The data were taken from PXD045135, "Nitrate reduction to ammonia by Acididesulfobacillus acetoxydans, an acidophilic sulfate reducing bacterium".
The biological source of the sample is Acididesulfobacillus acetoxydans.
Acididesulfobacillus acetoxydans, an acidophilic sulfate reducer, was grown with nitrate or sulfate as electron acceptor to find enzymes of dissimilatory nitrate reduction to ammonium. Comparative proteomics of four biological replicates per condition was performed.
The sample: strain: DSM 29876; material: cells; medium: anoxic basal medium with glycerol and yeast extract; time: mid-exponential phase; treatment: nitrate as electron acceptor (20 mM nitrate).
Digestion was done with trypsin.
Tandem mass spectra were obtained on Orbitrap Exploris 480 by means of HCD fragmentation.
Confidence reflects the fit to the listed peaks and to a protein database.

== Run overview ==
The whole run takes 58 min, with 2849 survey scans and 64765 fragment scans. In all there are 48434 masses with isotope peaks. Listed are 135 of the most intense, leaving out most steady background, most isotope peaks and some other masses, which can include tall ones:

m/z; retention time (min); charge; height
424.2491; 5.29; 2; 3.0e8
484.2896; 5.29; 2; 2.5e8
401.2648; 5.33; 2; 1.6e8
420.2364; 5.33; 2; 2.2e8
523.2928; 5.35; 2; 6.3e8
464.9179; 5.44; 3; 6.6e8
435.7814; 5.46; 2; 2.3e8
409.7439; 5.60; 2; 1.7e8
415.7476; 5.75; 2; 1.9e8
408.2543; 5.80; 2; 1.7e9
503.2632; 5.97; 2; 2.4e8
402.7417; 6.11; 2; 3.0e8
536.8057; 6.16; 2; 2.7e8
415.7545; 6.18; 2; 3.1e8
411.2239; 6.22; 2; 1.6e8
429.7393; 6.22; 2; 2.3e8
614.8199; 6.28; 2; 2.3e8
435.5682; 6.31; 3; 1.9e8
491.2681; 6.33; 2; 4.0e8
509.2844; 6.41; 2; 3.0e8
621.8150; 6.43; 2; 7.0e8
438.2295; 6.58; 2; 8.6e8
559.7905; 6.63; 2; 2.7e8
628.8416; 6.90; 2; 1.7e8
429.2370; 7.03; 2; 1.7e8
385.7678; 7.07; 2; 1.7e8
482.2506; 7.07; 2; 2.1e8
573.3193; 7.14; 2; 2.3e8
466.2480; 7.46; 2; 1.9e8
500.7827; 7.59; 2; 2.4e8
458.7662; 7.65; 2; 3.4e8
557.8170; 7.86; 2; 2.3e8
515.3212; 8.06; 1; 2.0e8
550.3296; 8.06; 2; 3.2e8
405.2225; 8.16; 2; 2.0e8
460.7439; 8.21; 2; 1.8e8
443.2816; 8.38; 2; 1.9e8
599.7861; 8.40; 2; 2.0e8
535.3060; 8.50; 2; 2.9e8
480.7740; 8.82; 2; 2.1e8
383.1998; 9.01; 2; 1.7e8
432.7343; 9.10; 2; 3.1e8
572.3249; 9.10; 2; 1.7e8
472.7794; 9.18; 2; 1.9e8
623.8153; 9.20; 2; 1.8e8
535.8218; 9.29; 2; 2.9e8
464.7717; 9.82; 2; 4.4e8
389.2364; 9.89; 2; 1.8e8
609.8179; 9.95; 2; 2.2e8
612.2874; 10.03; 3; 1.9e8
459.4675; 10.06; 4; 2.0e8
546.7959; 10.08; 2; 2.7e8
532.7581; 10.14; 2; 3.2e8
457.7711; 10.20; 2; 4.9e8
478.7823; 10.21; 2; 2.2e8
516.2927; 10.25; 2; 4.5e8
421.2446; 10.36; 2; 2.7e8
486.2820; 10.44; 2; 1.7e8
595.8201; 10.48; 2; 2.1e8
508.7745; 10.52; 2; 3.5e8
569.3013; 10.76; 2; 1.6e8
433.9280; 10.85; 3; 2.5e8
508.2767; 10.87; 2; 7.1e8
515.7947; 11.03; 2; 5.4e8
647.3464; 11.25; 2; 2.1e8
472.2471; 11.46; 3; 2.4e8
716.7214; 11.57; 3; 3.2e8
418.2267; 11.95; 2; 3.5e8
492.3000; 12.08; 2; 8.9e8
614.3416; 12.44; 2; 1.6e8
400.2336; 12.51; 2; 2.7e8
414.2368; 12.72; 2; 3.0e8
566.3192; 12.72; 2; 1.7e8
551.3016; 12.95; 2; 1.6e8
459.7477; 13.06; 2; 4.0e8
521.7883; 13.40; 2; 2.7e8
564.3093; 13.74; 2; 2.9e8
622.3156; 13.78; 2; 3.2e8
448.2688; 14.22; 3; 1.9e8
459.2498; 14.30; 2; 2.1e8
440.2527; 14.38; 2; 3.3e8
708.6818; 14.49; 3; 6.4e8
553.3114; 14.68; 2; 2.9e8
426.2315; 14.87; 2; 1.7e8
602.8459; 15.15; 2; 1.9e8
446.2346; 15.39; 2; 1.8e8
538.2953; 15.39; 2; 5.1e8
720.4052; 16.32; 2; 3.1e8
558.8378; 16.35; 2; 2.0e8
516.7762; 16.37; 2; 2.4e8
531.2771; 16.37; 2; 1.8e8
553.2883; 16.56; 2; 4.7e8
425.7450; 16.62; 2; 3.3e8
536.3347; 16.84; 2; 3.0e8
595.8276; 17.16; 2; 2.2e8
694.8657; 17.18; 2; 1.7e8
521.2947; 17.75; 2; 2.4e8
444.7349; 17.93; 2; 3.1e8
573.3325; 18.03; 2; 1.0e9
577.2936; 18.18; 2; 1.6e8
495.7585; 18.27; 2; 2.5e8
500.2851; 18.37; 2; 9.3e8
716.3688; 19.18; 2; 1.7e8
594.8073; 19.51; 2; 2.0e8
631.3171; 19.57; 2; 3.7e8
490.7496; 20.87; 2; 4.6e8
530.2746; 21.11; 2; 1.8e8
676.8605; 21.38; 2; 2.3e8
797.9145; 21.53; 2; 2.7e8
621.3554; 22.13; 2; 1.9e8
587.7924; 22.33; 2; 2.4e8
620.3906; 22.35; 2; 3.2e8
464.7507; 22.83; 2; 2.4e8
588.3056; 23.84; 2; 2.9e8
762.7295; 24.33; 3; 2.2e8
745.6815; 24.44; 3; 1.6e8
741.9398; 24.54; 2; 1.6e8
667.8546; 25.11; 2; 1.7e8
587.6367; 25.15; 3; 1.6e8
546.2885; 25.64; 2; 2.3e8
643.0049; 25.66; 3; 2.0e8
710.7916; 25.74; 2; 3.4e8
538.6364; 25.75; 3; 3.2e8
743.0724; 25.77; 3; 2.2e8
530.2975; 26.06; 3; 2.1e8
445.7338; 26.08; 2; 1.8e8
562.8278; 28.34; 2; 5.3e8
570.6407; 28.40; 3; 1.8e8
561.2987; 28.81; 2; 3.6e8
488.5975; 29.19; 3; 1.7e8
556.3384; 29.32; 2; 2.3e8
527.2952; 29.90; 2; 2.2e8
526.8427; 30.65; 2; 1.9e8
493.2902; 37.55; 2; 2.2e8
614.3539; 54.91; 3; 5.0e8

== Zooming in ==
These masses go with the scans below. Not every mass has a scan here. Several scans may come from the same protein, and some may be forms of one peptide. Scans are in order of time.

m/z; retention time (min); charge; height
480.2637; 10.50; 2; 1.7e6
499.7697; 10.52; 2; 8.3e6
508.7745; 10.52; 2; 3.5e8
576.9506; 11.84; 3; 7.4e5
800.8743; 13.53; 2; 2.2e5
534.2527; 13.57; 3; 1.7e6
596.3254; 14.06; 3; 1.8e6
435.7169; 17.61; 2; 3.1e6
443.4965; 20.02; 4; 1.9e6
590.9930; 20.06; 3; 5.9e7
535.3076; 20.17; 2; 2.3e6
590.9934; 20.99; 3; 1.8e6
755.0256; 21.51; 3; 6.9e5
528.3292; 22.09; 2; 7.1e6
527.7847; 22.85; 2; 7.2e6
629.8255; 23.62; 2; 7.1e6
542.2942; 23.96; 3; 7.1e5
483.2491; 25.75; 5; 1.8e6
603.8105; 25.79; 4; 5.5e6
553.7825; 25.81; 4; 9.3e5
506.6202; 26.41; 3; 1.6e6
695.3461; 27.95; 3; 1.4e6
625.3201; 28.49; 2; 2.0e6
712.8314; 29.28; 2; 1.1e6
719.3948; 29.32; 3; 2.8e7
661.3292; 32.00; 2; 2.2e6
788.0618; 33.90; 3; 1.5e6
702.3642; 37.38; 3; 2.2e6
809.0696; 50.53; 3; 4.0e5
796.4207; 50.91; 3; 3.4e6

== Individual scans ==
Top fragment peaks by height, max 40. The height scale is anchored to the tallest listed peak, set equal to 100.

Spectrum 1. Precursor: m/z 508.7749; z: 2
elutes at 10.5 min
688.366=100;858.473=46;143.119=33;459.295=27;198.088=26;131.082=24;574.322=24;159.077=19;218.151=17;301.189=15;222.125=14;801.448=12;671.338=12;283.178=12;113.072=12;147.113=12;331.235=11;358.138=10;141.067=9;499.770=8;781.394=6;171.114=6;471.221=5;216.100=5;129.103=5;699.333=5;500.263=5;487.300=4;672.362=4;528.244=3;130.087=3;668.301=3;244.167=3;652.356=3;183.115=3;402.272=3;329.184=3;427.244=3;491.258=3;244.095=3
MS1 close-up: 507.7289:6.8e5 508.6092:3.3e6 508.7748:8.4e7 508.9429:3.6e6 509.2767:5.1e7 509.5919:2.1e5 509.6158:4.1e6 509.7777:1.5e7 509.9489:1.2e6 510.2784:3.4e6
Top candidate: GTGINDGALAK, probability 0.99
Source protein: Nicotinate-nucleotide--dimethylbenzimidazole phosphoribosyltransferase (cobT, A0A8S0XBY8)
Fragment ions: 129.103 [y1-H2O]; 130.087 [y1-NH3]; 131.082 [a2]; 141.067 [b2-H2O]; 143.119 [int GI-CO]; 147.113 [y1]; 159.077 [b2]; 171.114 [int GI]; 198.088 [b3-H2O]; 216.100 [b3]; 218.151 [y2]; 244.095 [int DGA]; 301.189 [a4]; 329.184 [b4]; 331.235 [y3]; 358.138 [int NDGA]; 402.272 [y4]; 459.295 [y5]; 499.770 [parent-H2O(2+)]; 500.263 [parent-NH3(2+)]; 574.322 [y6]; 668.301 [b8-H2O]; 671.338 [y7-NH3]; 688.366 [y7]; 781.394 [b9-H2O]; 801.448 [y8]; 858.473 [y9]

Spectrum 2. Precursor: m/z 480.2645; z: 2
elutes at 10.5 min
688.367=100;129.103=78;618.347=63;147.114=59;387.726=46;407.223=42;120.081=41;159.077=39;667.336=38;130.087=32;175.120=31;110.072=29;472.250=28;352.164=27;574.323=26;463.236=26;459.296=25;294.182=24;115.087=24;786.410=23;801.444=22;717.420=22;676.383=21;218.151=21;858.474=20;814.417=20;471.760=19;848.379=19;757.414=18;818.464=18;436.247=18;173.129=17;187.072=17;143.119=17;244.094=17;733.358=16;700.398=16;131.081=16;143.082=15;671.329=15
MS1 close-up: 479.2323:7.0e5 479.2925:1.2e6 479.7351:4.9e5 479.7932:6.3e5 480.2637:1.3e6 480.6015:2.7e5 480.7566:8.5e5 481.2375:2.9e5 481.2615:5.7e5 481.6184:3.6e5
Against scan 1, this peptide measures about 57.02 Da lighter. The two peak together, so the shorter may have broken off the longer in the ion source. Shared peaks include scan 1's y1, y2, y5, y6, y7, y8 and y9. Moved by the same mass: scan 1's b3 to 159.077 (b2 here).
Top candidate: TGINDGALAK, probability 0.99
Source protein: Nicotinate-nucleotide--dimethylbenzimidazole phosphoribosyltransferase (cobT, A0A8S0XBY8)
Fragment ions: 129.103 [y1-H2O]; 130.087 [y1-NH3]; 131.081 [a2]; 147.114 [y1]; 159.077 [b2]; 218.151 [y2]; 244.094 [int DGA]; 459.296 [y5]; 574.323 [y6]; 688.367 [y7]; 801.444 [y8]; 858.474 [y9]

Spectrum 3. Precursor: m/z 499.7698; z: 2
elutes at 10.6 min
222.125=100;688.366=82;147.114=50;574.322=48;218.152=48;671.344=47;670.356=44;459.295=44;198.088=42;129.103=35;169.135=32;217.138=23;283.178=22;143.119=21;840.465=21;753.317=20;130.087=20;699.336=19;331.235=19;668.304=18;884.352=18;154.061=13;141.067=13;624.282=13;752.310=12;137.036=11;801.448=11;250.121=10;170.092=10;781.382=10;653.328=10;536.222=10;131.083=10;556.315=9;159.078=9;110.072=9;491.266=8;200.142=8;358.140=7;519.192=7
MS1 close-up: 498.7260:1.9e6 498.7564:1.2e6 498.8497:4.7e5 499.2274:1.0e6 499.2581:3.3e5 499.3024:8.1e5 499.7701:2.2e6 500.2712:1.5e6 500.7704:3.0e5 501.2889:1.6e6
Against scan 1, the neutral mass is about 18.01 Da lighter. Shared peaks include that scan's b2, y1, y2, y3 and y5. Moved by the same mass: scan 1's y6 to 556.315, y7 to 670.356, y9 to 840.465.
Top candidate: GTGIND[Dehydrated]GALAK, probability 0.60; else GT[Dehydrated]GINDGALAK, probability 0.05; else none of these, probability 0.35
The site of the modification is ambiguous.
Source protein: Nicotinate-nucleotide--dimethylbenzimidazole phosphoribosyltransferase (cobT, A0A8S0XBY8), if the peptide is right
Fragment ions for the leading candidate: 129.103 [y1-H2O]; 130.087 [y1-NH3]; 131.083 [a2]; 141.067 [b2-H2O]; 147.114 [y1]; 159.078 [b2]; 198.088 [b3-H2O]; 200.142 [y2-H2O]; 218.152 [y2]; 331.235 [y3]; 459.295 [y5]; 556.315 [y6]; 653.328 [y7-NH3]; 668.304 [b8]; 670.356 [y7]; 781.382 [b9]; 840.465 [y9]

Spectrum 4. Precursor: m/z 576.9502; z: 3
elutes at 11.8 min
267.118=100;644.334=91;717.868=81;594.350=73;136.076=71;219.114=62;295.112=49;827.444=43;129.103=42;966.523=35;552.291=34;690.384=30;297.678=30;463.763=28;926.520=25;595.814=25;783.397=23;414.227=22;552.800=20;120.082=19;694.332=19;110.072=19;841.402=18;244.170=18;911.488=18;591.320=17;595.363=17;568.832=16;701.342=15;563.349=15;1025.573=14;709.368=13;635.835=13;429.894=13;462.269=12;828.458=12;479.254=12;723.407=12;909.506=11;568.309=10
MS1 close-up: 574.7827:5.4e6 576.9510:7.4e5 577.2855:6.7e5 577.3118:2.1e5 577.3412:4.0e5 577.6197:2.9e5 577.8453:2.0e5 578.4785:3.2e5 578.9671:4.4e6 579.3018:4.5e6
Top candidate: YMFPSHGSVEPGHRK, probability 0.99
Source protein: Nicotinate-nucleotide--dimethylbenzimidazole phosphoribosyltransferase (cobT, A0A8S0XBY8)
Fragment ions: 110.072 [H immonium]; 120.082 [F immonium]; 129.103 [y1-H2O]; 136.076 [Y immonium]; 267.118 [a2]; 295.112 [b2]; 297.678 [y5(2+)]; 429.894 [y12(3+)]; 552.291 [y10(2+)]; 594.350 [y5]; 595.814 [y11(2+)]; 644.334 [y12(2+)]; 717.868 [y13(2+)]; 783.397 [y14(2+)]; 909.506 [y8]; 966.523 [y9]

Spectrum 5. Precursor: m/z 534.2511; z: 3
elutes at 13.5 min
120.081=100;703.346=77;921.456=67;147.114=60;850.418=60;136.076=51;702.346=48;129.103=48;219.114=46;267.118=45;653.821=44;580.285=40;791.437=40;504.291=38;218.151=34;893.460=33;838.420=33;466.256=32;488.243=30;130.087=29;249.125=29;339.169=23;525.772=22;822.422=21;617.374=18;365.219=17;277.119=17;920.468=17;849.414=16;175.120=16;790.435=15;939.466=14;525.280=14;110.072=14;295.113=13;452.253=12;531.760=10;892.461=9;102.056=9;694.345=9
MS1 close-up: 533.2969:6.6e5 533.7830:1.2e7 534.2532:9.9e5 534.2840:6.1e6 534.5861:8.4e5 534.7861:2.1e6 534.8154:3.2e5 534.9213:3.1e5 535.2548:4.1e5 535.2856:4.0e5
Against scan 4, this peptide measures about 128.10 Da lighter. Shared peaks include that scan's b2. Shifted by that mass, divided by the ion's charge: that scan's y5 to 466.256 (y4 here), y9 to 838.420 (y8 here), y10(2+) to 488.243 (y9(2+) here), y11(2+) to 531.760 (y10(2+) here), y12(2+) to 580.285 (y11(2+) here).
Top candidate: YMFPSHGSVEPGHR, probability 0.99
Source protein: Nicotinate-nucleotide--dimethylbenzimidazole phosphoribosyltransferase (cobT, A0A8S0XBY8)
Fragment ions: 102.056 [E immonium]; 110.072 [H immonium]; 120.081 [F immonium]; 136.076 [Y immonium]; 175.120 [y1]; 267.118 [a2]; 295.113 [b2]; 466.256 [y4]; 488.243 [y9(2+)]; 531.760 [y10(2+)]; 580.285 [y11(2+)]; 653.821 [y12(2+)]; 838.420 [y8]

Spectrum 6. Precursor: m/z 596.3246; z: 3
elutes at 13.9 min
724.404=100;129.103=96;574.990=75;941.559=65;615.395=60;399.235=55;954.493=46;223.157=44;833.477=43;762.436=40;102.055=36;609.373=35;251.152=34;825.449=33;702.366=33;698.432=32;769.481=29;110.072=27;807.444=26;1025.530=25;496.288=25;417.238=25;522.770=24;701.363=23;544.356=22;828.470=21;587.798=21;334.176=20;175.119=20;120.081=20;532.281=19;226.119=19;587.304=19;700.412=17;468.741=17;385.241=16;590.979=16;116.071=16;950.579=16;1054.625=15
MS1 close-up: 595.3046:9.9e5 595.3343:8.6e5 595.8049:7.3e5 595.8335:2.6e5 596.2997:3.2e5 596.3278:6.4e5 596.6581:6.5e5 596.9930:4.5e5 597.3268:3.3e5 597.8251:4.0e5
Top candidate: RIEPLDTEAM[Oxidation]AQIRK, probability 0.99
Source protein: Nicotinate-nucleotide--dimethylbenzimidazole phosphoribosyltransferase (cobT, A0A8S0XBY8)
Fragment ions: 102.055 [E immonium]; 129.103 [y1-H2O]; 385.241 [y7-CH4SO(2+)]; 399.235 [b3]; 417.238 [y7(2+)]; 468.741 [b8-H2O(2+)]; 496.288 [b4]; 532.281 [y9(2+)]; 544.356 [y4]; 574.990 [parent-CH4SO(3+)]; 609.373 [b5]; 615.395 [y5]; 698.432 [y6-CH4SO]; 724.404 [b6]; 762.436 [y6]; 807.444 [b7-H2O]; 825.449 [b7]; 833.477 [y7]; 954.493 [b8]; 1025.530 [b9]

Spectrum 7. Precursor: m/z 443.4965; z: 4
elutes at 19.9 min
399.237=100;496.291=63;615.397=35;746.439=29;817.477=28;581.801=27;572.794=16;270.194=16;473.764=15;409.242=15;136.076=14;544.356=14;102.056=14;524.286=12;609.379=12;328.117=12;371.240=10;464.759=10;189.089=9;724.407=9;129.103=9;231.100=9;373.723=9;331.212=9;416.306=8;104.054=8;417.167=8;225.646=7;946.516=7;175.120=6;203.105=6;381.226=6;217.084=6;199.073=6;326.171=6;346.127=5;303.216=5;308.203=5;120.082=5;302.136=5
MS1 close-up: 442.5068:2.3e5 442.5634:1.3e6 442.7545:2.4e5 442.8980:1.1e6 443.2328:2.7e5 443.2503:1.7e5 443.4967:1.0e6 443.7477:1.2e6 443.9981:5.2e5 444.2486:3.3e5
Against scan 6, the neutral mass is about 16.00 Da lighter. Recurring here: scan 6's b3, b4, b5, b6, y4 and y5. Moved by the same mass, divided by the ion's charge: that scan's y6 to 746.439, y7 to 817.477, y7(2+) to 409.242, y9(2+) to 524.286.
Top candidate: RIEPLDTEAMAQIRK, probability 0.99
Source protein: Nicotinate-nucleotide--dimethylbenzimidazole phosphoribosyltransferase (cobT, A0A8S0XBY8)
Fragment ions: 102.056 [E immonium]; 104.054 [M immonium]; 129.103 [y1-H2O]; 189.089 [int DT-CO]; 199.073 [int DT-H2O]; 203.105 [int TE-CO]; 217.084 [int DT]; 231.100 [int TE]; 270.194 [b2]; 302.136 [int TEA]; 303.216 [y2]; 308.203 [y5(2+)]; 326.171 [int PLD]; 328.117 [int DTE-H2O]; 346.127 [int DTE]; 371.240 [a3]; 373.723 [y6(2+)]; 381.226 [b3-H2O]; 399.237 [b3]; 409.242 [y7(2+)]; 417.167 [int DTEA]; 464.759 [y8-H2O(2+)]; 473.764 [y8(2+)]; 496.291 [b4]; 524.286 [y9(2+)]; 544.356 [y4]; 572.794 [y10-H2O(2+)]; 581.801 [y10(2+)]; 609.379 [b5]; 615.397 [y5]; 724.407 [b6]; 746.439 [y6]; 817.477 [y7]; 946.516 [y8]

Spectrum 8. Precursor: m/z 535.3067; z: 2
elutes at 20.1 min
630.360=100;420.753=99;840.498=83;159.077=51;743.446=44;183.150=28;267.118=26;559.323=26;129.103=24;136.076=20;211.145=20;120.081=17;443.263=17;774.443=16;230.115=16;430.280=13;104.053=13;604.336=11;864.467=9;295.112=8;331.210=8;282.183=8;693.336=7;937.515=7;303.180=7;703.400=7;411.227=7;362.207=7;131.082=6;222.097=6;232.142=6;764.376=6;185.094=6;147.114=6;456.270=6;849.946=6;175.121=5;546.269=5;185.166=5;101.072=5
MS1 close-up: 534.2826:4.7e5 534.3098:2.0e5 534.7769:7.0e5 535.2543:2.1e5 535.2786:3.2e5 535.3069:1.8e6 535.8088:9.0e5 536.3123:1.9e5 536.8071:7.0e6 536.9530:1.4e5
Top candidate: TGAPLAEVVGR, probability 0.99
Source protein: Nicotinate-nucleotide--dimethylbenzimidazole phosphoribosyltransferase (cobT, A0A8S0XBY8)
Fragment ions: 131.082 [a2]; 159.077 [b2]; 175.121 [y1]; 183.150 [int PL-CO]; 211.145 [int PL]; 230.115 [b3]; 232.142 [y2]; 282.183 [int APL]; 331.210 [y3]; 411.227 [int PLAE]; 420.753 [y8(2+)]; 430.280 [y4]; 456.270 [y9(2+)]; 559.323 [y5]; 630.360 [y6]; 743.446 [y7]; 840.498 [y8]

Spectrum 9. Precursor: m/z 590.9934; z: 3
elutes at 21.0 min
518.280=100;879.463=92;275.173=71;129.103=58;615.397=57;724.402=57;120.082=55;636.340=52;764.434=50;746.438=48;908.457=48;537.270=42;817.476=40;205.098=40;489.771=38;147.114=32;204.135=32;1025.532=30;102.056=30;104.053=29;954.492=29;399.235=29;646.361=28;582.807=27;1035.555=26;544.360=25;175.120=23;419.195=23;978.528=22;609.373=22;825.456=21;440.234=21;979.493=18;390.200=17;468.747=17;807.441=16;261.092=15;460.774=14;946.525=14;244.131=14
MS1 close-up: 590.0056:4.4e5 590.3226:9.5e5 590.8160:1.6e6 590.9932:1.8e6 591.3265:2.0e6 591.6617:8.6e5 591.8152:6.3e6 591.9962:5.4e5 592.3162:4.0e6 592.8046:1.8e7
The same neutral mass as scan 7, at another charge. Shared peaks include that scan's b3, b5, b6, y4, y5, y6, y7 and y8.
Top candidate: RIEPLDTEAMAQIRK, probability 0.99
Source protein: Nicotinate-nucleotide--dimethylbenzimidazole phosphoribosyltransferase (cobT, A0A8S0XBY8)
Fragment ions: 102.056 [E immonium]; 104.053 [M immonium]; 129.103 [y1-H2O]; 147.114 [y1]; 399.235 [b3]; 468.747 [b8-H2O(2+)]; 544.360 [y4]; 609.373 [b5]; 615.397 [y5]; 724.402 [b6]; 746.438 [y6]; 807.441 [b7-H2O]; 817.476 [y7]; 825.456 [b7]; 946.525 [y8]; 954.492 [b8]; 1025.532 [b9]
Probably mixed in: FGVDKVFDAGK (2+, m/z 591.81): 204.135 [y2]; 205.098 [b2]; 275.173 [y3]; 390.200 [y4]; 419.195 [b4]; 537.270 [y5]; 636.340 [y6]; 646.361 [b6]; 764.434 [y7]; 879.463 [y8]; 908.457 [b8]; 978.528 [y9]; 979.493 [b9]; 1035.555 [y10]

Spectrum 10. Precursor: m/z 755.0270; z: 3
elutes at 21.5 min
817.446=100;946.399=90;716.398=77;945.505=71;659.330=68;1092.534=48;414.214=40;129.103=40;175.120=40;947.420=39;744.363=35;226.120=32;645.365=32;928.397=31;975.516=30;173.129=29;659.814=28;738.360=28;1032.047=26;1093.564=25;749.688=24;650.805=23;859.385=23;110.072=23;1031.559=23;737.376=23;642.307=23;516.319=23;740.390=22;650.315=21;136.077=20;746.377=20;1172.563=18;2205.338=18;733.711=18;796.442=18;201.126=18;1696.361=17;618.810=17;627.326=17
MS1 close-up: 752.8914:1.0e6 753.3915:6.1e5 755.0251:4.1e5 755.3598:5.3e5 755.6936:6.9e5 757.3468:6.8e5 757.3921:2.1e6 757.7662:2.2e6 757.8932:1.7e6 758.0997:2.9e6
Top candidate: IYHMAGADSPQM[Oxidation]QTAEELVR, probability 0.99
Source protein: Aminodeoxyfutalosine synthase (mqnE, A0A8S0XBF4)
Fragment ions: 110.072 [H immonium]; 136.077 [Y immonium]; 175.120 [y1]; 226.120 [int PQ]; 414.214 [b3]; 516.319 [y4]; 645.365 [y5]; 650.315 [y11-H2O(2+)]; 650.805 [y11-NH3(2+)]; 659.330 [y11(2+)]; 716.398 [y6]; 744.363 [b7]; 817.446 [y7]; 859.385 [b8]; 928.397 [b9-H2O]; 945.505 [y8]; 946.399 [b9]; 1092.534 [y9]

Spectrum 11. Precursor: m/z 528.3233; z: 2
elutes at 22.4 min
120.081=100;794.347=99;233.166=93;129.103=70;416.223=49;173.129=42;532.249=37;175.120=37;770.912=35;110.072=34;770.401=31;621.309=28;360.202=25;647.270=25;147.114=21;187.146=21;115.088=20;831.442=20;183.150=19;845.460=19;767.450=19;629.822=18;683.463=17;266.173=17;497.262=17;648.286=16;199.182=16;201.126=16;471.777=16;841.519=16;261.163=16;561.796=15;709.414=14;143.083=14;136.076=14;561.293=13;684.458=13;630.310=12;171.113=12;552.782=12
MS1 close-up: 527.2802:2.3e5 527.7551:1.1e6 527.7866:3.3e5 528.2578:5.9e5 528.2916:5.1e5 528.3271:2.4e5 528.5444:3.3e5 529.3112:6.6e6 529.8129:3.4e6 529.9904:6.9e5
Top candidate: ARVPWVSLK, probability 0.40; else none of these, probability 0.60
Source protein: Aminodeoxyfutalosine synthase (mqnE, A0A8S0XBF4), if the peptide is right
Fragment ions: 129.103 [y1-H2O]; 147.114 [y1]; 709.414 [b6]
Probably mixed in: FIFDGDGQR (2+, m/z 527.75): 175.120 [y1]; 360.202 [y3]; 532.249 [y5]; 647.270 [y6]; 794.347 [y7]

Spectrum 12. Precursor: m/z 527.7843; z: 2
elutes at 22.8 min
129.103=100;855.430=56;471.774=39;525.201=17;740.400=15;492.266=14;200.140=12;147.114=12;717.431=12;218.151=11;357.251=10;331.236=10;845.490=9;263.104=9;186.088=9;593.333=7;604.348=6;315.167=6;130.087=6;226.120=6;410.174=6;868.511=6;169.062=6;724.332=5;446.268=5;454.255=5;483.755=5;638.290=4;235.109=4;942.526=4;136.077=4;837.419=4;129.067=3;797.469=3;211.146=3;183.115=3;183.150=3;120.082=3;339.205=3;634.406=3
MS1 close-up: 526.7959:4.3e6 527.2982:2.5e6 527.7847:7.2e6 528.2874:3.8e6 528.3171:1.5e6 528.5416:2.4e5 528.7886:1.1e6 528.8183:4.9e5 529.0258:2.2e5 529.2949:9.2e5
Top candidate: AKDFFDIAK, probability 0.99
Source protein: L-threonine 3-dehydrogenase, mitochondrial (DEACI_1360, A0A8S0XVZ4)
Fragment ions: 120.082 [F immonium]; 129.103 [y1-H2O]; 130.087 [y1-NH3]; 147.114 [y1]; 183.115 [b2-NH3]; 200.140 [b2]; 218.151 [y2]; 315.167 [b3]; 331.236 [y3]; 410.174 [int DFF]; 446.268 [y4]; 483.755 [y8-NH3(2+)]; 492.266 [y8(2+)]; 525.201 [int DFFD]; 593.333 [y5]; 724.332 [b6]; 740.400 [y6]; 837.419 [b7]; 855.430 [y7]

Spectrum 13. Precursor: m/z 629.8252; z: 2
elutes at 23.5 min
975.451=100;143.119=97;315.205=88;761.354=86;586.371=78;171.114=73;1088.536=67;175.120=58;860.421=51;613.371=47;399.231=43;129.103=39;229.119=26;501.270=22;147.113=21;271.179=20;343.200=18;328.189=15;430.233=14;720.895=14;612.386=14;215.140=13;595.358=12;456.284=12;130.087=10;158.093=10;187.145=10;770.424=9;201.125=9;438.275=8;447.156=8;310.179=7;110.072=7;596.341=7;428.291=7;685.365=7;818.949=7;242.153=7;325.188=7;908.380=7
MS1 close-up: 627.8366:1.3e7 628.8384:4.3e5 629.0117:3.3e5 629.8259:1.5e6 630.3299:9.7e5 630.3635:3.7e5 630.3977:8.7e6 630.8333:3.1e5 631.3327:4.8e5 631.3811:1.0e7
Top candidate: AVIDVMEADPAK, probability 0.99
Source protein: L-threonine 3-dehydrogenase, mitochondrial (DEACI_1360, A0A8S0XVZ4)
Fragment ions: 129.103 [y1-H2O]; 130.087 [y1-NH3]; 143.119 [a2]; 147.113 [y1]; 171.114 [b2]; 201.125 [y2-NH3]; 229.119 [int ID]; 315.205 [y3]; 328.189 [int VID]; 430.233 [y4]; 447.156 [int MEAD]; 501.270 [y5]; 761.354 [y7]; 860.421 [y8]; 975.451 [y9]; 1088.536 [y10]

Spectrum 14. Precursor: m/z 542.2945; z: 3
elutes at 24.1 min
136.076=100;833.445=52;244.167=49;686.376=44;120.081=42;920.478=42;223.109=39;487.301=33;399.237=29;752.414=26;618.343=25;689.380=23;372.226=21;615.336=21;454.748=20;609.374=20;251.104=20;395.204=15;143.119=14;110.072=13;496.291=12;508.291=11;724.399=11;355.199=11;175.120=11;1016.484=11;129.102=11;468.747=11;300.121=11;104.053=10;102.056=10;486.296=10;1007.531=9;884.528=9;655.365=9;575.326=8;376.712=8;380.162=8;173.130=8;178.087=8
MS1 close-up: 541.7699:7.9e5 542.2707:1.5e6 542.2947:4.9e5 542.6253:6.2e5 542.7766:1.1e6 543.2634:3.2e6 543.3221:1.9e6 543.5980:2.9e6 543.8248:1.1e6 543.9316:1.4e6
Relative to scan 7, the neutral mass is about 146.10 Da lighter. The peaks in common include that scan's b3, b4, b5 and b6.
Top candidate: RIEPLDT[Dehydrated]EAMAQIR, probability 0.55; else RIEPLDTE[Dehydrated]AMAQIR, probability 0.30; else none of these, probability 0.15
The site of the modification is ambiguous.
Source protein: Nicotinate-nucleotide--dimethylbenzimidazole phosphoribosyltransferase (cobT, A0A8S0XBY8)
Fragment ions for the leading candidate: 102.056 [E immonium]; 104.053 [M immonium]; 175.120 [y1]; 399.237 [b3]; 468.747 [b8(2+)]; 487.301 [y4]; 496.291 [b4]; 609.374 [b5]; 618.343 [y5]; 689.380 [y6]; 724.399 [b6]; 1016.484 [y9]

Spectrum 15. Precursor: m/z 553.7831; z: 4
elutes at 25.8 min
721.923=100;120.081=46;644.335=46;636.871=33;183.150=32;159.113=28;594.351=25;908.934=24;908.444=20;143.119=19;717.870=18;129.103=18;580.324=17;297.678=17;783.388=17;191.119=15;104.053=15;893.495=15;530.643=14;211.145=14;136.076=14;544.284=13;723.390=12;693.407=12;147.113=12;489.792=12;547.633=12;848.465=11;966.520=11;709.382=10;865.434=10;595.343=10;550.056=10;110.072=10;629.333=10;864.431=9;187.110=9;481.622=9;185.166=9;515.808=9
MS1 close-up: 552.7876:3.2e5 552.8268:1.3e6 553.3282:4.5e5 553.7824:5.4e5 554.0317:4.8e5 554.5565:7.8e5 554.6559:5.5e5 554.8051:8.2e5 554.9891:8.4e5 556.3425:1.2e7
Compared with scan 4, this peptide measures about 483.27 Da heavier. Recurring here: scan 4's y5, y5(2+), y9, y12(2+), y13(2+) and y14(2+).
Top candidate: PLSVSYMFPSHGSVEPGHRK, probability 0.90
Source protein: Nicotinate-nucleotide--dimethylbenzimidazole phosphoribosyltransferase (cobT, A0A8S0XBY8)
Fragment ions: 104.053 [M immonium]; 110.072 [H immonium]; 120.081 [F immonium]; 129.103 [y1-H2O]; 136.076 [Y immonium]; 147.113 [y1]; 159.113 [int SV-CO]; 183.150 [a2]; 187.110 [int SV]; 211.145 [b2]; 297.678 [y5(2+)]; 594.351 [y5]; 629.333 [b6-H2O]; 644.335 [y12(2+)]; 717.870 [y13(2+)]; 723.390 [y6]; 783.388 [y14(2+)]; 908.444 [y16(2+)]; 966.520 [y9]

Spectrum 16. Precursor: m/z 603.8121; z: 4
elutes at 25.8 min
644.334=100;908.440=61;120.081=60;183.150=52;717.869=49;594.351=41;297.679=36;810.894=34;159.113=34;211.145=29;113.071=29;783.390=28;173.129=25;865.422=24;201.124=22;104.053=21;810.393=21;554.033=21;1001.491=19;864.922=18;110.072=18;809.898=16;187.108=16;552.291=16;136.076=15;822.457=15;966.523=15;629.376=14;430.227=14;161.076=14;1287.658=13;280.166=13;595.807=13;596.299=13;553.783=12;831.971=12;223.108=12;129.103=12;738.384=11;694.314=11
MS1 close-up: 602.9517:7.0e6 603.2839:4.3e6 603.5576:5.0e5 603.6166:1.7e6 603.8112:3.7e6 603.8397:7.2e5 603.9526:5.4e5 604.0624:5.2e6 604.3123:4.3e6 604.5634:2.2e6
Relative to scan 15, the neutral mass is about 200.12 Da heavier. The two peak together, so the shorter may have broken off the longer in the ion source. Recurring here: that scan's y5, y5(2+), y9, y12(2+), y13(2+), y14(2+) and y16(2+).
Top candidate: LSPLSVSYMFPSHGSVEPGHRK, probability 0.99
Source protein: Nicotinate-nucleotide--dimethylbenzimidazole phosphoribosyltransferase (cobT, A0A8S0XBY8)
Fragment ions: 104.053 [M immonium]; 110.072 [H immonium]; 120.081 [F immonium]; 129.103 [y1-H2O]; 136.076 [Y immonium]; 159.113 [int SV-CO]; 173.129 [a2]; 183.150 [int PL-CO]; 187.108 [int SV]; 201.124 [b2]; 211.145 [int PL]; 280.166 [b3-H2O]; 297.679 [y5(2+)]; 552.291 [y10(2+)]; 553.783 [y20(4+)]; 554.033 [y20(4+) iso1]; 594.351 [y5]; 595.807 [y11(2+)]; 644.334 [y12(2+)]; 717.869 [y13(2+)]; 783.390 [y14(2+)]; 822.457 [y7]; 864.922 [y15(2+)]; 865.422 [y15(2+) iso1]; 908.440 [y16(2+)]; 966.523 [y9]; 1001.491 [y18(2+)]; 1287.658 [y12]

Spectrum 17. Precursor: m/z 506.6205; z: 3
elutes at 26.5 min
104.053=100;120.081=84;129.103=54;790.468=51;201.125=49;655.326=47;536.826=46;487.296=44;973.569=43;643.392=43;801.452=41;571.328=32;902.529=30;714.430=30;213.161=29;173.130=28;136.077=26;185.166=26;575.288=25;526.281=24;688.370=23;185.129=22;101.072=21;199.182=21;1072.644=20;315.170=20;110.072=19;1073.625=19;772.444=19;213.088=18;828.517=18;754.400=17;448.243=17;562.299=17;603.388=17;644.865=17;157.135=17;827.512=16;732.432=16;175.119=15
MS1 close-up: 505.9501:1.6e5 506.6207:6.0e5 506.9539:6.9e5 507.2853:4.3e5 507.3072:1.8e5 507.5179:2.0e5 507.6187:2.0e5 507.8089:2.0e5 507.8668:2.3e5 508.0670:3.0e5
Top candidate: MNSIVAGLEKIQSK, probability 0.90
Source protein: Aminodeoxyfutalosine synthase (mqnE, A0A8S0XBF4)
Fragment ions: 101.072 [Q immonium]; 104.053 [M immonium]; 129.103 [y1-H2O]; 315.170 [int NSI]; 487.296 [y9(2+)]; 536.826 [y10(2+)]; 603.388 [y5]; 655.326 [b7-H2O]; 732.432 [y6]; 827.512 [y7-H2O]; 902.529 [y8]; 973.569 [y9]; 1072.644 [y10]

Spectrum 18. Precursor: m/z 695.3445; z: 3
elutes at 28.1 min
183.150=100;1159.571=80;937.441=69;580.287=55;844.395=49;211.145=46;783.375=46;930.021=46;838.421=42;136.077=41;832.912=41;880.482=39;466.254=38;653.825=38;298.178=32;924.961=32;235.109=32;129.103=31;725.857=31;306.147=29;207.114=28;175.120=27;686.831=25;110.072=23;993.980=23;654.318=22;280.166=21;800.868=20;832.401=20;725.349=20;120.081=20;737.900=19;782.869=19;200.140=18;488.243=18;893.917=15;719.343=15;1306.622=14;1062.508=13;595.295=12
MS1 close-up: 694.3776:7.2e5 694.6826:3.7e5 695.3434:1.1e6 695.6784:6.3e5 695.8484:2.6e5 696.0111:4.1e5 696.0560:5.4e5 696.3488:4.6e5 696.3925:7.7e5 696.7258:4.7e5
Relative to scan 15, this peptide measures about 128.09 Da lighter. The peaks in common include scan 15's b2. Moved by the same mass, divided by the ion's charge: that scan's y5 to 466.254 (y4 here), y6 to 595.295 (y5 here), y9 to 838.421 (y8 here), y12(2+) to 580.287 (y11(2+) here), y13(2+) to 653.825 (y12(2+) here).
Top candidate: PLSVSYMFPSHGSVEPGHR, probability 0.99
Source protein: Nicotinate-nucleotide--dimethylbenzimidazole phosphoribosyltransferase (cobT, A0A8S0XBY8)
Fragment ions: 110.072 [H immonium]; 120.081 [F immonium]; 136.077 [Y immonium]; 175.120 [y1]; 183.150 [a2]; 211.145 [b2]; 280.166 [b3-H2O]; 298.178 [b3]; 466.254 [y4]; 488.243 [y9(2+)]; 580.287 [y11(2+)]; 595.295 [y5]; 653.825 [y12(2+)]; 686.831 [b13-H2O(2+)]; 719.343 [y13(2+)]; 800.868 [y14(2+)]; 838.421 [y8]; 844.395 [y15(2+)]; 893.917 [y16(2+)]; 937.441 [y17(2+)]; 993.980 [y18(2+)]; 1062.508 [y10]; 1159.571 [y11]; 1306.622 [y12]

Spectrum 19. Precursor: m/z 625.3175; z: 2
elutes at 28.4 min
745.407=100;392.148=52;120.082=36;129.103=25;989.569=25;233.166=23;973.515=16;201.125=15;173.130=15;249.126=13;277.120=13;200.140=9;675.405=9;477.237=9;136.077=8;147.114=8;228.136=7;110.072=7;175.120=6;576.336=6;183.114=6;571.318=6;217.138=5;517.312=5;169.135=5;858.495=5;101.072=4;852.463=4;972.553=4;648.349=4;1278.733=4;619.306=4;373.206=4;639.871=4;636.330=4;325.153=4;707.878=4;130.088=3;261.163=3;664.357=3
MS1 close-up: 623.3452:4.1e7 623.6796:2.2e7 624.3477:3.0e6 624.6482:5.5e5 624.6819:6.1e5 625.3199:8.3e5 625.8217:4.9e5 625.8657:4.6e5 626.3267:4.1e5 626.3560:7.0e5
Top candidate: FEDIPMASALR, probability 0.99
Source protein: Aminodeoxyfutalosine synthase (mqnE, A0A8S0XBF4)
Fragment ions: 120.082 [F immonium]; 175.120 [y1]; 249.126 [a2]; 277.120 [b2]; 373.206 [y7(2+)]; 392.148 [b3]; 517.312 [y5]; 648.349 [y6]; 745.407 [y7]; 858.495 [y8]; 973.515 [y9]

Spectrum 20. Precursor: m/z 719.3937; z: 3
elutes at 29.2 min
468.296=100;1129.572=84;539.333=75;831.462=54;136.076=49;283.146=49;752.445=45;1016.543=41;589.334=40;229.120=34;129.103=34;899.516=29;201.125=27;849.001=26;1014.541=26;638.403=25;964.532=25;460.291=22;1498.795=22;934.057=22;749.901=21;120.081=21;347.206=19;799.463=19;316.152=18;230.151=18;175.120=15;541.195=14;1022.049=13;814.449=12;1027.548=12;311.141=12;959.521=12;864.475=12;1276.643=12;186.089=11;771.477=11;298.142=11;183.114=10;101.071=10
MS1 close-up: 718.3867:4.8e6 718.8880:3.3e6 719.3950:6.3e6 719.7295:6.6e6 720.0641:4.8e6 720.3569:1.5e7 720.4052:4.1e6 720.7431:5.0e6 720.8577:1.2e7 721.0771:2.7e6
Top candidate: LDSLTKPQGSLGQLEEIATR, probability 0.99
Source protein: Nicotinate-nucleotide--dimethylbenzimidazole phosphoribosyltransferase (cobT, A0A8S0XBY8)
Fragment ions: 101.071 [Q immonium]; 175.120 [y1]; 201.125 [a2]; 229.120 [b2]; 298.142 [b3-H2O]; 316.152 [b3]; 347.206 [y3]; 460.291 [y4]; 589.334 [y5]; 749.901 [y14(2+)]; 831.462 [y7]; 864.475 [y16(2+)]; 959.521 [y8]; 964.532 [y18(2+)]; 1016.543 [y9]; 1022.049 [y19(2+)]; 1027.548 [b10]; 1498.795 [y14]
Probably mixed in: YFDDFNVAPPVR (2+, m/z 720.35): 311.141 [b2]; 468.296 [y4]; 539.333 [y5]; 541.195 [b4]; 638.403 [y6]; 752.445 [y7]; 899.516 [y8]; 1014.541 [y9]; 1129.572 [y10]; 1276.643 [y11]

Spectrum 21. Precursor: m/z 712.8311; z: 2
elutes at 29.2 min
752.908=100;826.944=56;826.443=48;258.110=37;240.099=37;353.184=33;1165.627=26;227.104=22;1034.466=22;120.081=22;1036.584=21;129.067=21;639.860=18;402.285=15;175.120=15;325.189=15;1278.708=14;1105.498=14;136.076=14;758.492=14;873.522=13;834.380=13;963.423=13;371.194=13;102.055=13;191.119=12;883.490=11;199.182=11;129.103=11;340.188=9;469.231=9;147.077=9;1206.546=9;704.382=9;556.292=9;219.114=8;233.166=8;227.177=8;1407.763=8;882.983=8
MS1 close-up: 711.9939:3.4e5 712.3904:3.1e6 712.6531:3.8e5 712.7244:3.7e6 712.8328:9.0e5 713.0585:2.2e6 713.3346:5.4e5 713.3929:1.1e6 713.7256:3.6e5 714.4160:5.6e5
Top candidate: AFTAAEYDYFAR, probability 0.99
Source protein: Aminodeoxyfutalosine synthase (mqnE, A0A8S0XBF4)
Fragment ions: 102.055 [E immonium]; 120.081 [F immonium]; 136.076 [Y immonium]; 175.120 [y1]; 191.119 [a2]; 219.114 [b2]; 556.292 [y4]; 834.380 [y6]; 963.423 [y7]; 1034.466 [y8]; 1105.498 [y9]; 1206.546 [y10]
Probably mixed in: EQIIFPEIEYDKIDKVR (3+, m/z 712.39): 258.110 [b2]; 371.194 [b3]; 402.285 [y3]; 758.492 [y6]; 873.522 [y7]; 1036.584 [y8]; 1165.627 [y9]; 1278.708 [y10]; 1407.763 [y11]

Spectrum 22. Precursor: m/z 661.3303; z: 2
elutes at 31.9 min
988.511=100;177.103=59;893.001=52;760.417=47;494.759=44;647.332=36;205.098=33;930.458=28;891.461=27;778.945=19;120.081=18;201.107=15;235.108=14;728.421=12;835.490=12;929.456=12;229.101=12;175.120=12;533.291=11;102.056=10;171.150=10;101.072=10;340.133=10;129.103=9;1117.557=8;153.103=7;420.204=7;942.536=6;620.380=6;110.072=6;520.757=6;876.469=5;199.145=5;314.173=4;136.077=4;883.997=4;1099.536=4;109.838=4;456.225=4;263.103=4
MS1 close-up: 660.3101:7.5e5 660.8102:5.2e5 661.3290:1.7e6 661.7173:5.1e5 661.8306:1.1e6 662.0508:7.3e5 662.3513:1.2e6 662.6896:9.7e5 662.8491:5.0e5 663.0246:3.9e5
Top candidate: GFEPMLNLNMR, probability 0.99
Source protein: Nicotinate-nucleotide--dimethylbenzimidazole phosphoribosyltransferase (cobT, A0A8S0XBY8)
Fragment ions: 102.056 [E immonium]; 120.081 [F immonium]; 175.120 [y1]; 177.103 [a2]; 201.107 [int PM-CO]; 205.098 [b2]; 229.101 [int PM]; 420.204 [y3]; 494.759 [y8(2+)]; 533.291 [y4]; 647.332 [y5]; 760.417 [y6]; 891.461 [y7]; 988.511 [y8]; 1099.536 [y9-H2O]; 1117.557 [y9]

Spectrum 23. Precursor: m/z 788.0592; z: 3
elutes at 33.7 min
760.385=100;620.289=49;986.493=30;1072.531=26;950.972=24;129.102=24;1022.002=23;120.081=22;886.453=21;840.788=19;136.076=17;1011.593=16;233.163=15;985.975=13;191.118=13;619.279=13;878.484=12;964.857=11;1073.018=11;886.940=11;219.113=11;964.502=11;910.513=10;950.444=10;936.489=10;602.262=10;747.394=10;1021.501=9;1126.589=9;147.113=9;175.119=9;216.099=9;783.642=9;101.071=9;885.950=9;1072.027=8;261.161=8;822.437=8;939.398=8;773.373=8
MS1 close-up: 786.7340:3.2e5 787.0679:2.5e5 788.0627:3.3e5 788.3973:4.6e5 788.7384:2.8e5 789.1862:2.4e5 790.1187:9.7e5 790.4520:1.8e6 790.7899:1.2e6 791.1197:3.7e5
Top candidate: AFTAAEYDYFARLEN[Deamidated]VPVER, probability 0.75; else none of these, probability 0.25
Source protein: Aminodeoxyfutalosine synthase (mqnE, A0A8S0XBF4), if the peptide is right
Fragment ions: 120.081 [F immonium]; 136.076 [Y immonium]; 175.119 [y1]; 191.118 [a2]; 219.113 [b2]; 747.394 [y12(2+)]; 760.385 [b13(2+)]; 886.453 [y14(2+)]; 950.972 [y15(2+)]; 986.493 [y16(2+)]; 1021.501 [b18-NH3(2+)]; 1022.002 [y17(2+)]; 1072.531 [y18(2+)]

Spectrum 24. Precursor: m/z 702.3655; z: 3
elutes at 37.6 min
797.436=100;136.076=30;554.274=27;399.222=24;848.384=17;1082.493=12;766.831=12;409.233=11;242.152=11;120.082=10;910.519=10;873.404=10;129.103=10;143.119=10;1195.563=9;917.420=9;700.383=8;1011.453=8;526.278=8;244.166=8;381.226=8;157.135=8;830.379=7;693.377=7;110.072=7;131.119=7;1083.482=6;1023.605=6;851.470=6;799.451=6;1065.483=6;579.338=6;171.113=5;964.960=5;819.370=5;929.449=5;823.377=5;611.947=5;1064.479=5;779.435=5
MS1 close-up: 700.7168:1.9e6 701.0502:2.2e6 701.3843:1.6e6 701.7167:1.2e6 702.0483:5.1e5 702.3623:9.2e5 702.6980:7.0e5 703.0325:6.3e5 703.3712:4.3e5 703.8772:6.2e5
Top candidate: LQDETGGFYALIPTAFHPK, probability 0.99
Source protein: Aminodeoxyfutalosine synthase (mqnE, A0A8S0XBF4)
Fragment ions: 110.072 [H immonium]; 120.082 [F immonium]; 129.103 [y1-H2O]; 136.076 [Y immonium]; 242.152 [b2]; 244.166 [y2]; 381.226 [y3]; 399.222 [y7(2+)]; 554.274 [int PTAFH]; 700.383 [y6]; 797.436 [y7]; 830.379 [b8-H2O]; 848.384 [b8]; 910.519 [y8]; 1011.453 [b9]; 1023.605 [y9]; 1064.479 [b10-H2O]; 1065.483 [b10-H2O iso1]; 1082.493 [b10]; 1195.563 [b11]

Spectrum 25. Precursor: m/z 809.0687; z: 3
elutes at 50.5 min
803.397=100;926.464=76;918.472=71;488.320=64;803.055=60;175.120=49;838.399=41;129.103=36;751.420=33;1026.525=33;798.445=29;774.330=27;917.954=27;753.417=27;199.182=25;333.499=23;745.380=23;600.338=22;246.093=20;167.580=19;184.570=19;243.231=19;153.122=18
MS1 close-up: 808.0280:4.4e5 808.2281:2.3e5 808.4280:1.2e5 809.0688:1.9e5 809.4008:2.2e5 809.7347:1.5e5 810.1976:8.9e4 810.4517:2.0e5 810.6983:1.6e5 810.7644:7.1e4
Top candidate: MNQSLPPLEQLEEKFDSLLR, carrying a calcium ion in place of two protons (+37.947 Da) at an undetermined site, probability 0.40; else none of these, probability 0.60
Source protein: Nicotinate-nucleotide--dimethylbenzimidazole phosphoribosyltransferase (cobT, A0A8S0XBY8), if the peptide is right
Fragment ions: 175.120 [y1]; 246.093 [b2]; 488.320 [y4]; 803.055 [parent-H2O(3+)]; 803.397 [parent-NH3(3+)]; 838.399 [b14(2+)]; 917.954 [y15-NH3(2+)]; 926.464 [y15(2+)]; 1026.525 [y17(2+)]

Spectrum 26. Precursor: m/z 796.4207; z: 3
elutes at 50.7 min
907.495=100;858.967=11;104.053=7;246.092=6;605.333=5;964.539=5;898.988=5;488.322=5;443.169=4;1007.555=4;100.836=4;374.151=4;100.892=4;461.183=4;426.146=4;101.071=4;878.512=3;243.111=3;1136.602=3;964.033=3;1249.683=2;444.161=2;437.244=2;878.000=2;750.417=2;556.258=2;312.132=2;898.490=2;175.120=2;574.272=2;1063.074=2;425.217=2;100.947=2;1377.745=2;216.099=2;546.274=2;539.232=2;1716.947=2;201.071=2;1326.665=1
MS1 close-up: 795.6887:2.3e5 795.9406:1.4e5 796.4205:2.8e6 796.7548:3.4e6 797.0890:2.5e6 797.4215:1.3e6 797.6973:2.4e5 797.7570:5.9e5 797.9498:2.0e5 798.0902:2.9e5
Top candidate: MNQSLPPLEQLEEKFDSLLR, probability 0.99
Source protein: Nicotinate-nucleotide--dimethylbenzimidazole phosphoribosyltransferase (cobT, A0A8S0XBY8)
Fragment ions: 101.071 [Q immonium]; 104.053 [M immonium]; 175.120 [y1]; 216.099 [int QS]; 243.111 [int NQ]; 246.092 [b2]; 374.151 [b3]; 437.244 [int PPLE]; 443.169 [b4-H2O]; 444.161 [b4-NH3]; 461.183 [b4]; 488.322 [y4]; 546.274 [a5]; 556.258 [b5-H2O]; 574.272 [b5]; 750.417 [y6]; 858.967 [y14(2+)]; 878.512 [y7]; 898.490 [y15-H2O(2+)]; 898.988 [y15-NH3(2+)]; 907.495 [y15(2+)]; 964.033 [y16(2+)]; 964.539 [y16(2+) iso1]; 1007.555 [y8]; 1063.074 [y18-NH3(2+)]; 1136.602 [y9]; 1249.683 [y10]; 1377.745 [y11]

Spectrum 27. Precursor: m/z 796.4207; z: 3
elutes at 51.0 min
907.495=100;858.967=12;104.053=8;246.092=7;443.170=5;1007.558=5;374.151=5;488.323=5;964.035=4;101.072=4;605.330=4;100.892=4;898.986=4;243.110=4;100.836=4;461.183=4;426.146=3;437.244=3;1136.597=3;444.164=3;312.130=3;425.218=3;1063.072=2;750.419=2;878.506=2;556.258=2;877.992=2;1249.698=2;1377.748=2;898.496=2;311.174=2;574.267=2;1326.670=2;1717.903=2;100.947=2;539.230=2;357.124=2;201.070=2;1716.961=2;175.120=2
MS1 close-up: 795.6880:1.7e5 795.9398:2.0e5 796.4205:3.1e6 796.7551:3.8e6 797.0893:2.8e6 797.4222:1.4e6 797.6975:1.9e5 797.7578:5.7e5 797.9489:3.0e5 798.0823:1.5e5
Same precursor as scan 26 and at about the same time. Recurring here: that scan's y7, y8, y9, y10, y11, y14(2+), y15(2+) and y16(2+).
Top candidate: MNQSLPPLEQLEEKFDSLLR, probability 0.99
Source protein: Nicotinate-nucleotide--dimethylbenzimidazole phosphoribosyltransferase (cobT, A0A8S0XBY8)
Fragment ions: 101.072 [Q immonium]; 104.053 [M immonium]; 175.120 [y1]; 243.110 [int NQ]; 246.092 [b2]; 357.124 [b3-NH3]; 374.151 [b3]; 437.244 [int PPLE]; 443.170 [b4-H2O]; 461.183 [b4]; 488.323 [y4]; 556.258 [b5-H2O]; 574.267 [b5]; 750.419 [y6]; 858.967 [y14(2+)]; 878.506 [y7]; 898.496 [y15-H2O(2+)]; 898.986 [y15-NH3(2+)]; 907.495 [y15(2+)]; 964.035 [y16(2+)]; 1007.558 [y8]; 1063.072 [y18-NH3(2+)]; 1136.597 [y9]; 1249.698 [y10]; 1377.748 [y11]

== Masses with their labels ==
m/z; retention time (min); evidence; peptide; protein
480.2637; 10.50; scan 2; TGINDGALAK; cobT
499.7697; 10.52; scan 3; GTGIND[Dehydrated]GALAK (uncertain); cobT, if the peptide is right
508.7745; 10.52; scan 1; GTGINDGALAK; cobT
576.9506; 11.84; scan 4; YMFPSHGSVEPGHRK; cobT
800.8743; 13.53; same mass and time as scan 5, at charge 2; YMFPSHGSVEPGHR; cobT
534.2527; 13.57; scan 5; YMFPSHGSVEPGHR; cobT
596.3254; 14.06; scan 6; RIEPLDTEAM[Oxidation]AQIRK; cobT
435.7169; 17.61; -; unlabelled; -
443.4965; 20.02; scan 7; RIEPLDTEAMAQIRK; cobT
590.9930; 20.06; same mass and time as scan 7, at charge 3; RIEPLDTEAMAQIRK; cobT
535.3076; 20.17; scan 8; TGAPLAEVVGR; cobT
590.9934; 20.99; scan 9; RIEPLDTEAMAQIRK; cobT
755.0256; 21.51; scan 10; IYHMAGADSPQM[Oxidation]QTAEELVR; mqnE
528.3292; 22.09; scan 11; ARVPWVSLK (only a guess); mqnE, if the peptide is right
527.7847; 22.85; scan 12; AKDFFDIAK; L-threonine 3-dehydrogenase, mitochondrial (A0A8S0XVZ4)
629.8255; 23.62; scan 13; AVIDVMEADPAK; L-threonine 3-dehydrogenase, mitochondrial (A0A8S0XVZ4)
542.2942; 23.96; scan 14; RIEPLDT[Dehydrated]EAMAQIR (site uncertain); cobT
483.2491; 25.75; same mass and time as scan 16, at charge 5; LSPLSVSYMFPSHGSVEPGHRK; cobT
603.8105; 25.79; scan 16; LSPLSVSYMFPSHGSVEPGHRK; cobT
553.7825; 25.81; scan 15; PLSVSYMFPSHGSVEPGHRK; cobT
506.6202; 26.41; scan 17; MNSIVAGLEKIQSK; mqnE
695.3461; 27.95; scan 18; PLSVSYMFPSHGSVEPGHR; cobT
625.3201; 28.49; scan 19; FEDIPMASALR; mqnE
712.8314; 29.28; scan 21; AFTAAEYDYFAR; mqnE
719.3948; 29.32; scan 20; LDSLTKPQGSLGQLEEIATR; cobT
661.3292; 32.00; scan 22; GFEPMLNLNMR; cobT
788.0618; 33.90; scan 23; AFTAAEYDYFARLEN[Deamidated]VPVER (uncertain); mqnE, if the peptide is right
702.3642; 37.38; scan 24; LQDETGGFYALIPTAFHPK; mqnE
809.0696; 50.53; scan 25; MNQSLPPLEQLEEKFDSLLR plus a calcium ion in place of two protons (+37.947 Da), site not determined (only a guess); cobT, if the peptide is right
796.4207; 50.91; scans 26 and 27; MNQSLPPLEQLEEKFDSLLR; cobT

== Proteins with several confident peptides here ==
- Scans 1, 2, 4, 5, 6, 7, 8, 9, 14, 15, 16, 18, 20, 22, 26 and 27: 13 peptides of Nicotinate-nucleotide--dimethylbenzimidazole phosphoribosyltransferase (cobT, A0A8S0XBY8). These scans cover residues 1-35, 37-56, 202-223, 288-309 and 315-325 of its 362 residues. Scans 3 and 25 may belong here too.
- Scans 10, 17, 19, 21 and 24: 5 peptides of Aminodeoxyfutalosine synthase (mqnE, A0A8S0XBF4). These scans cover residues 1-14, 142-153, 239-257, 261-271 and 321-340 of its 362 residues. Scans 11 and 23 may belong here too.
- Scans 12 and 13: 2 peptides of L-threonine 3-dehydrogenase, mitochondrial (DEACI_1360, A0A8S0XVZ4). These scans cover residues 57-65 and 221-232 of its 319 residues.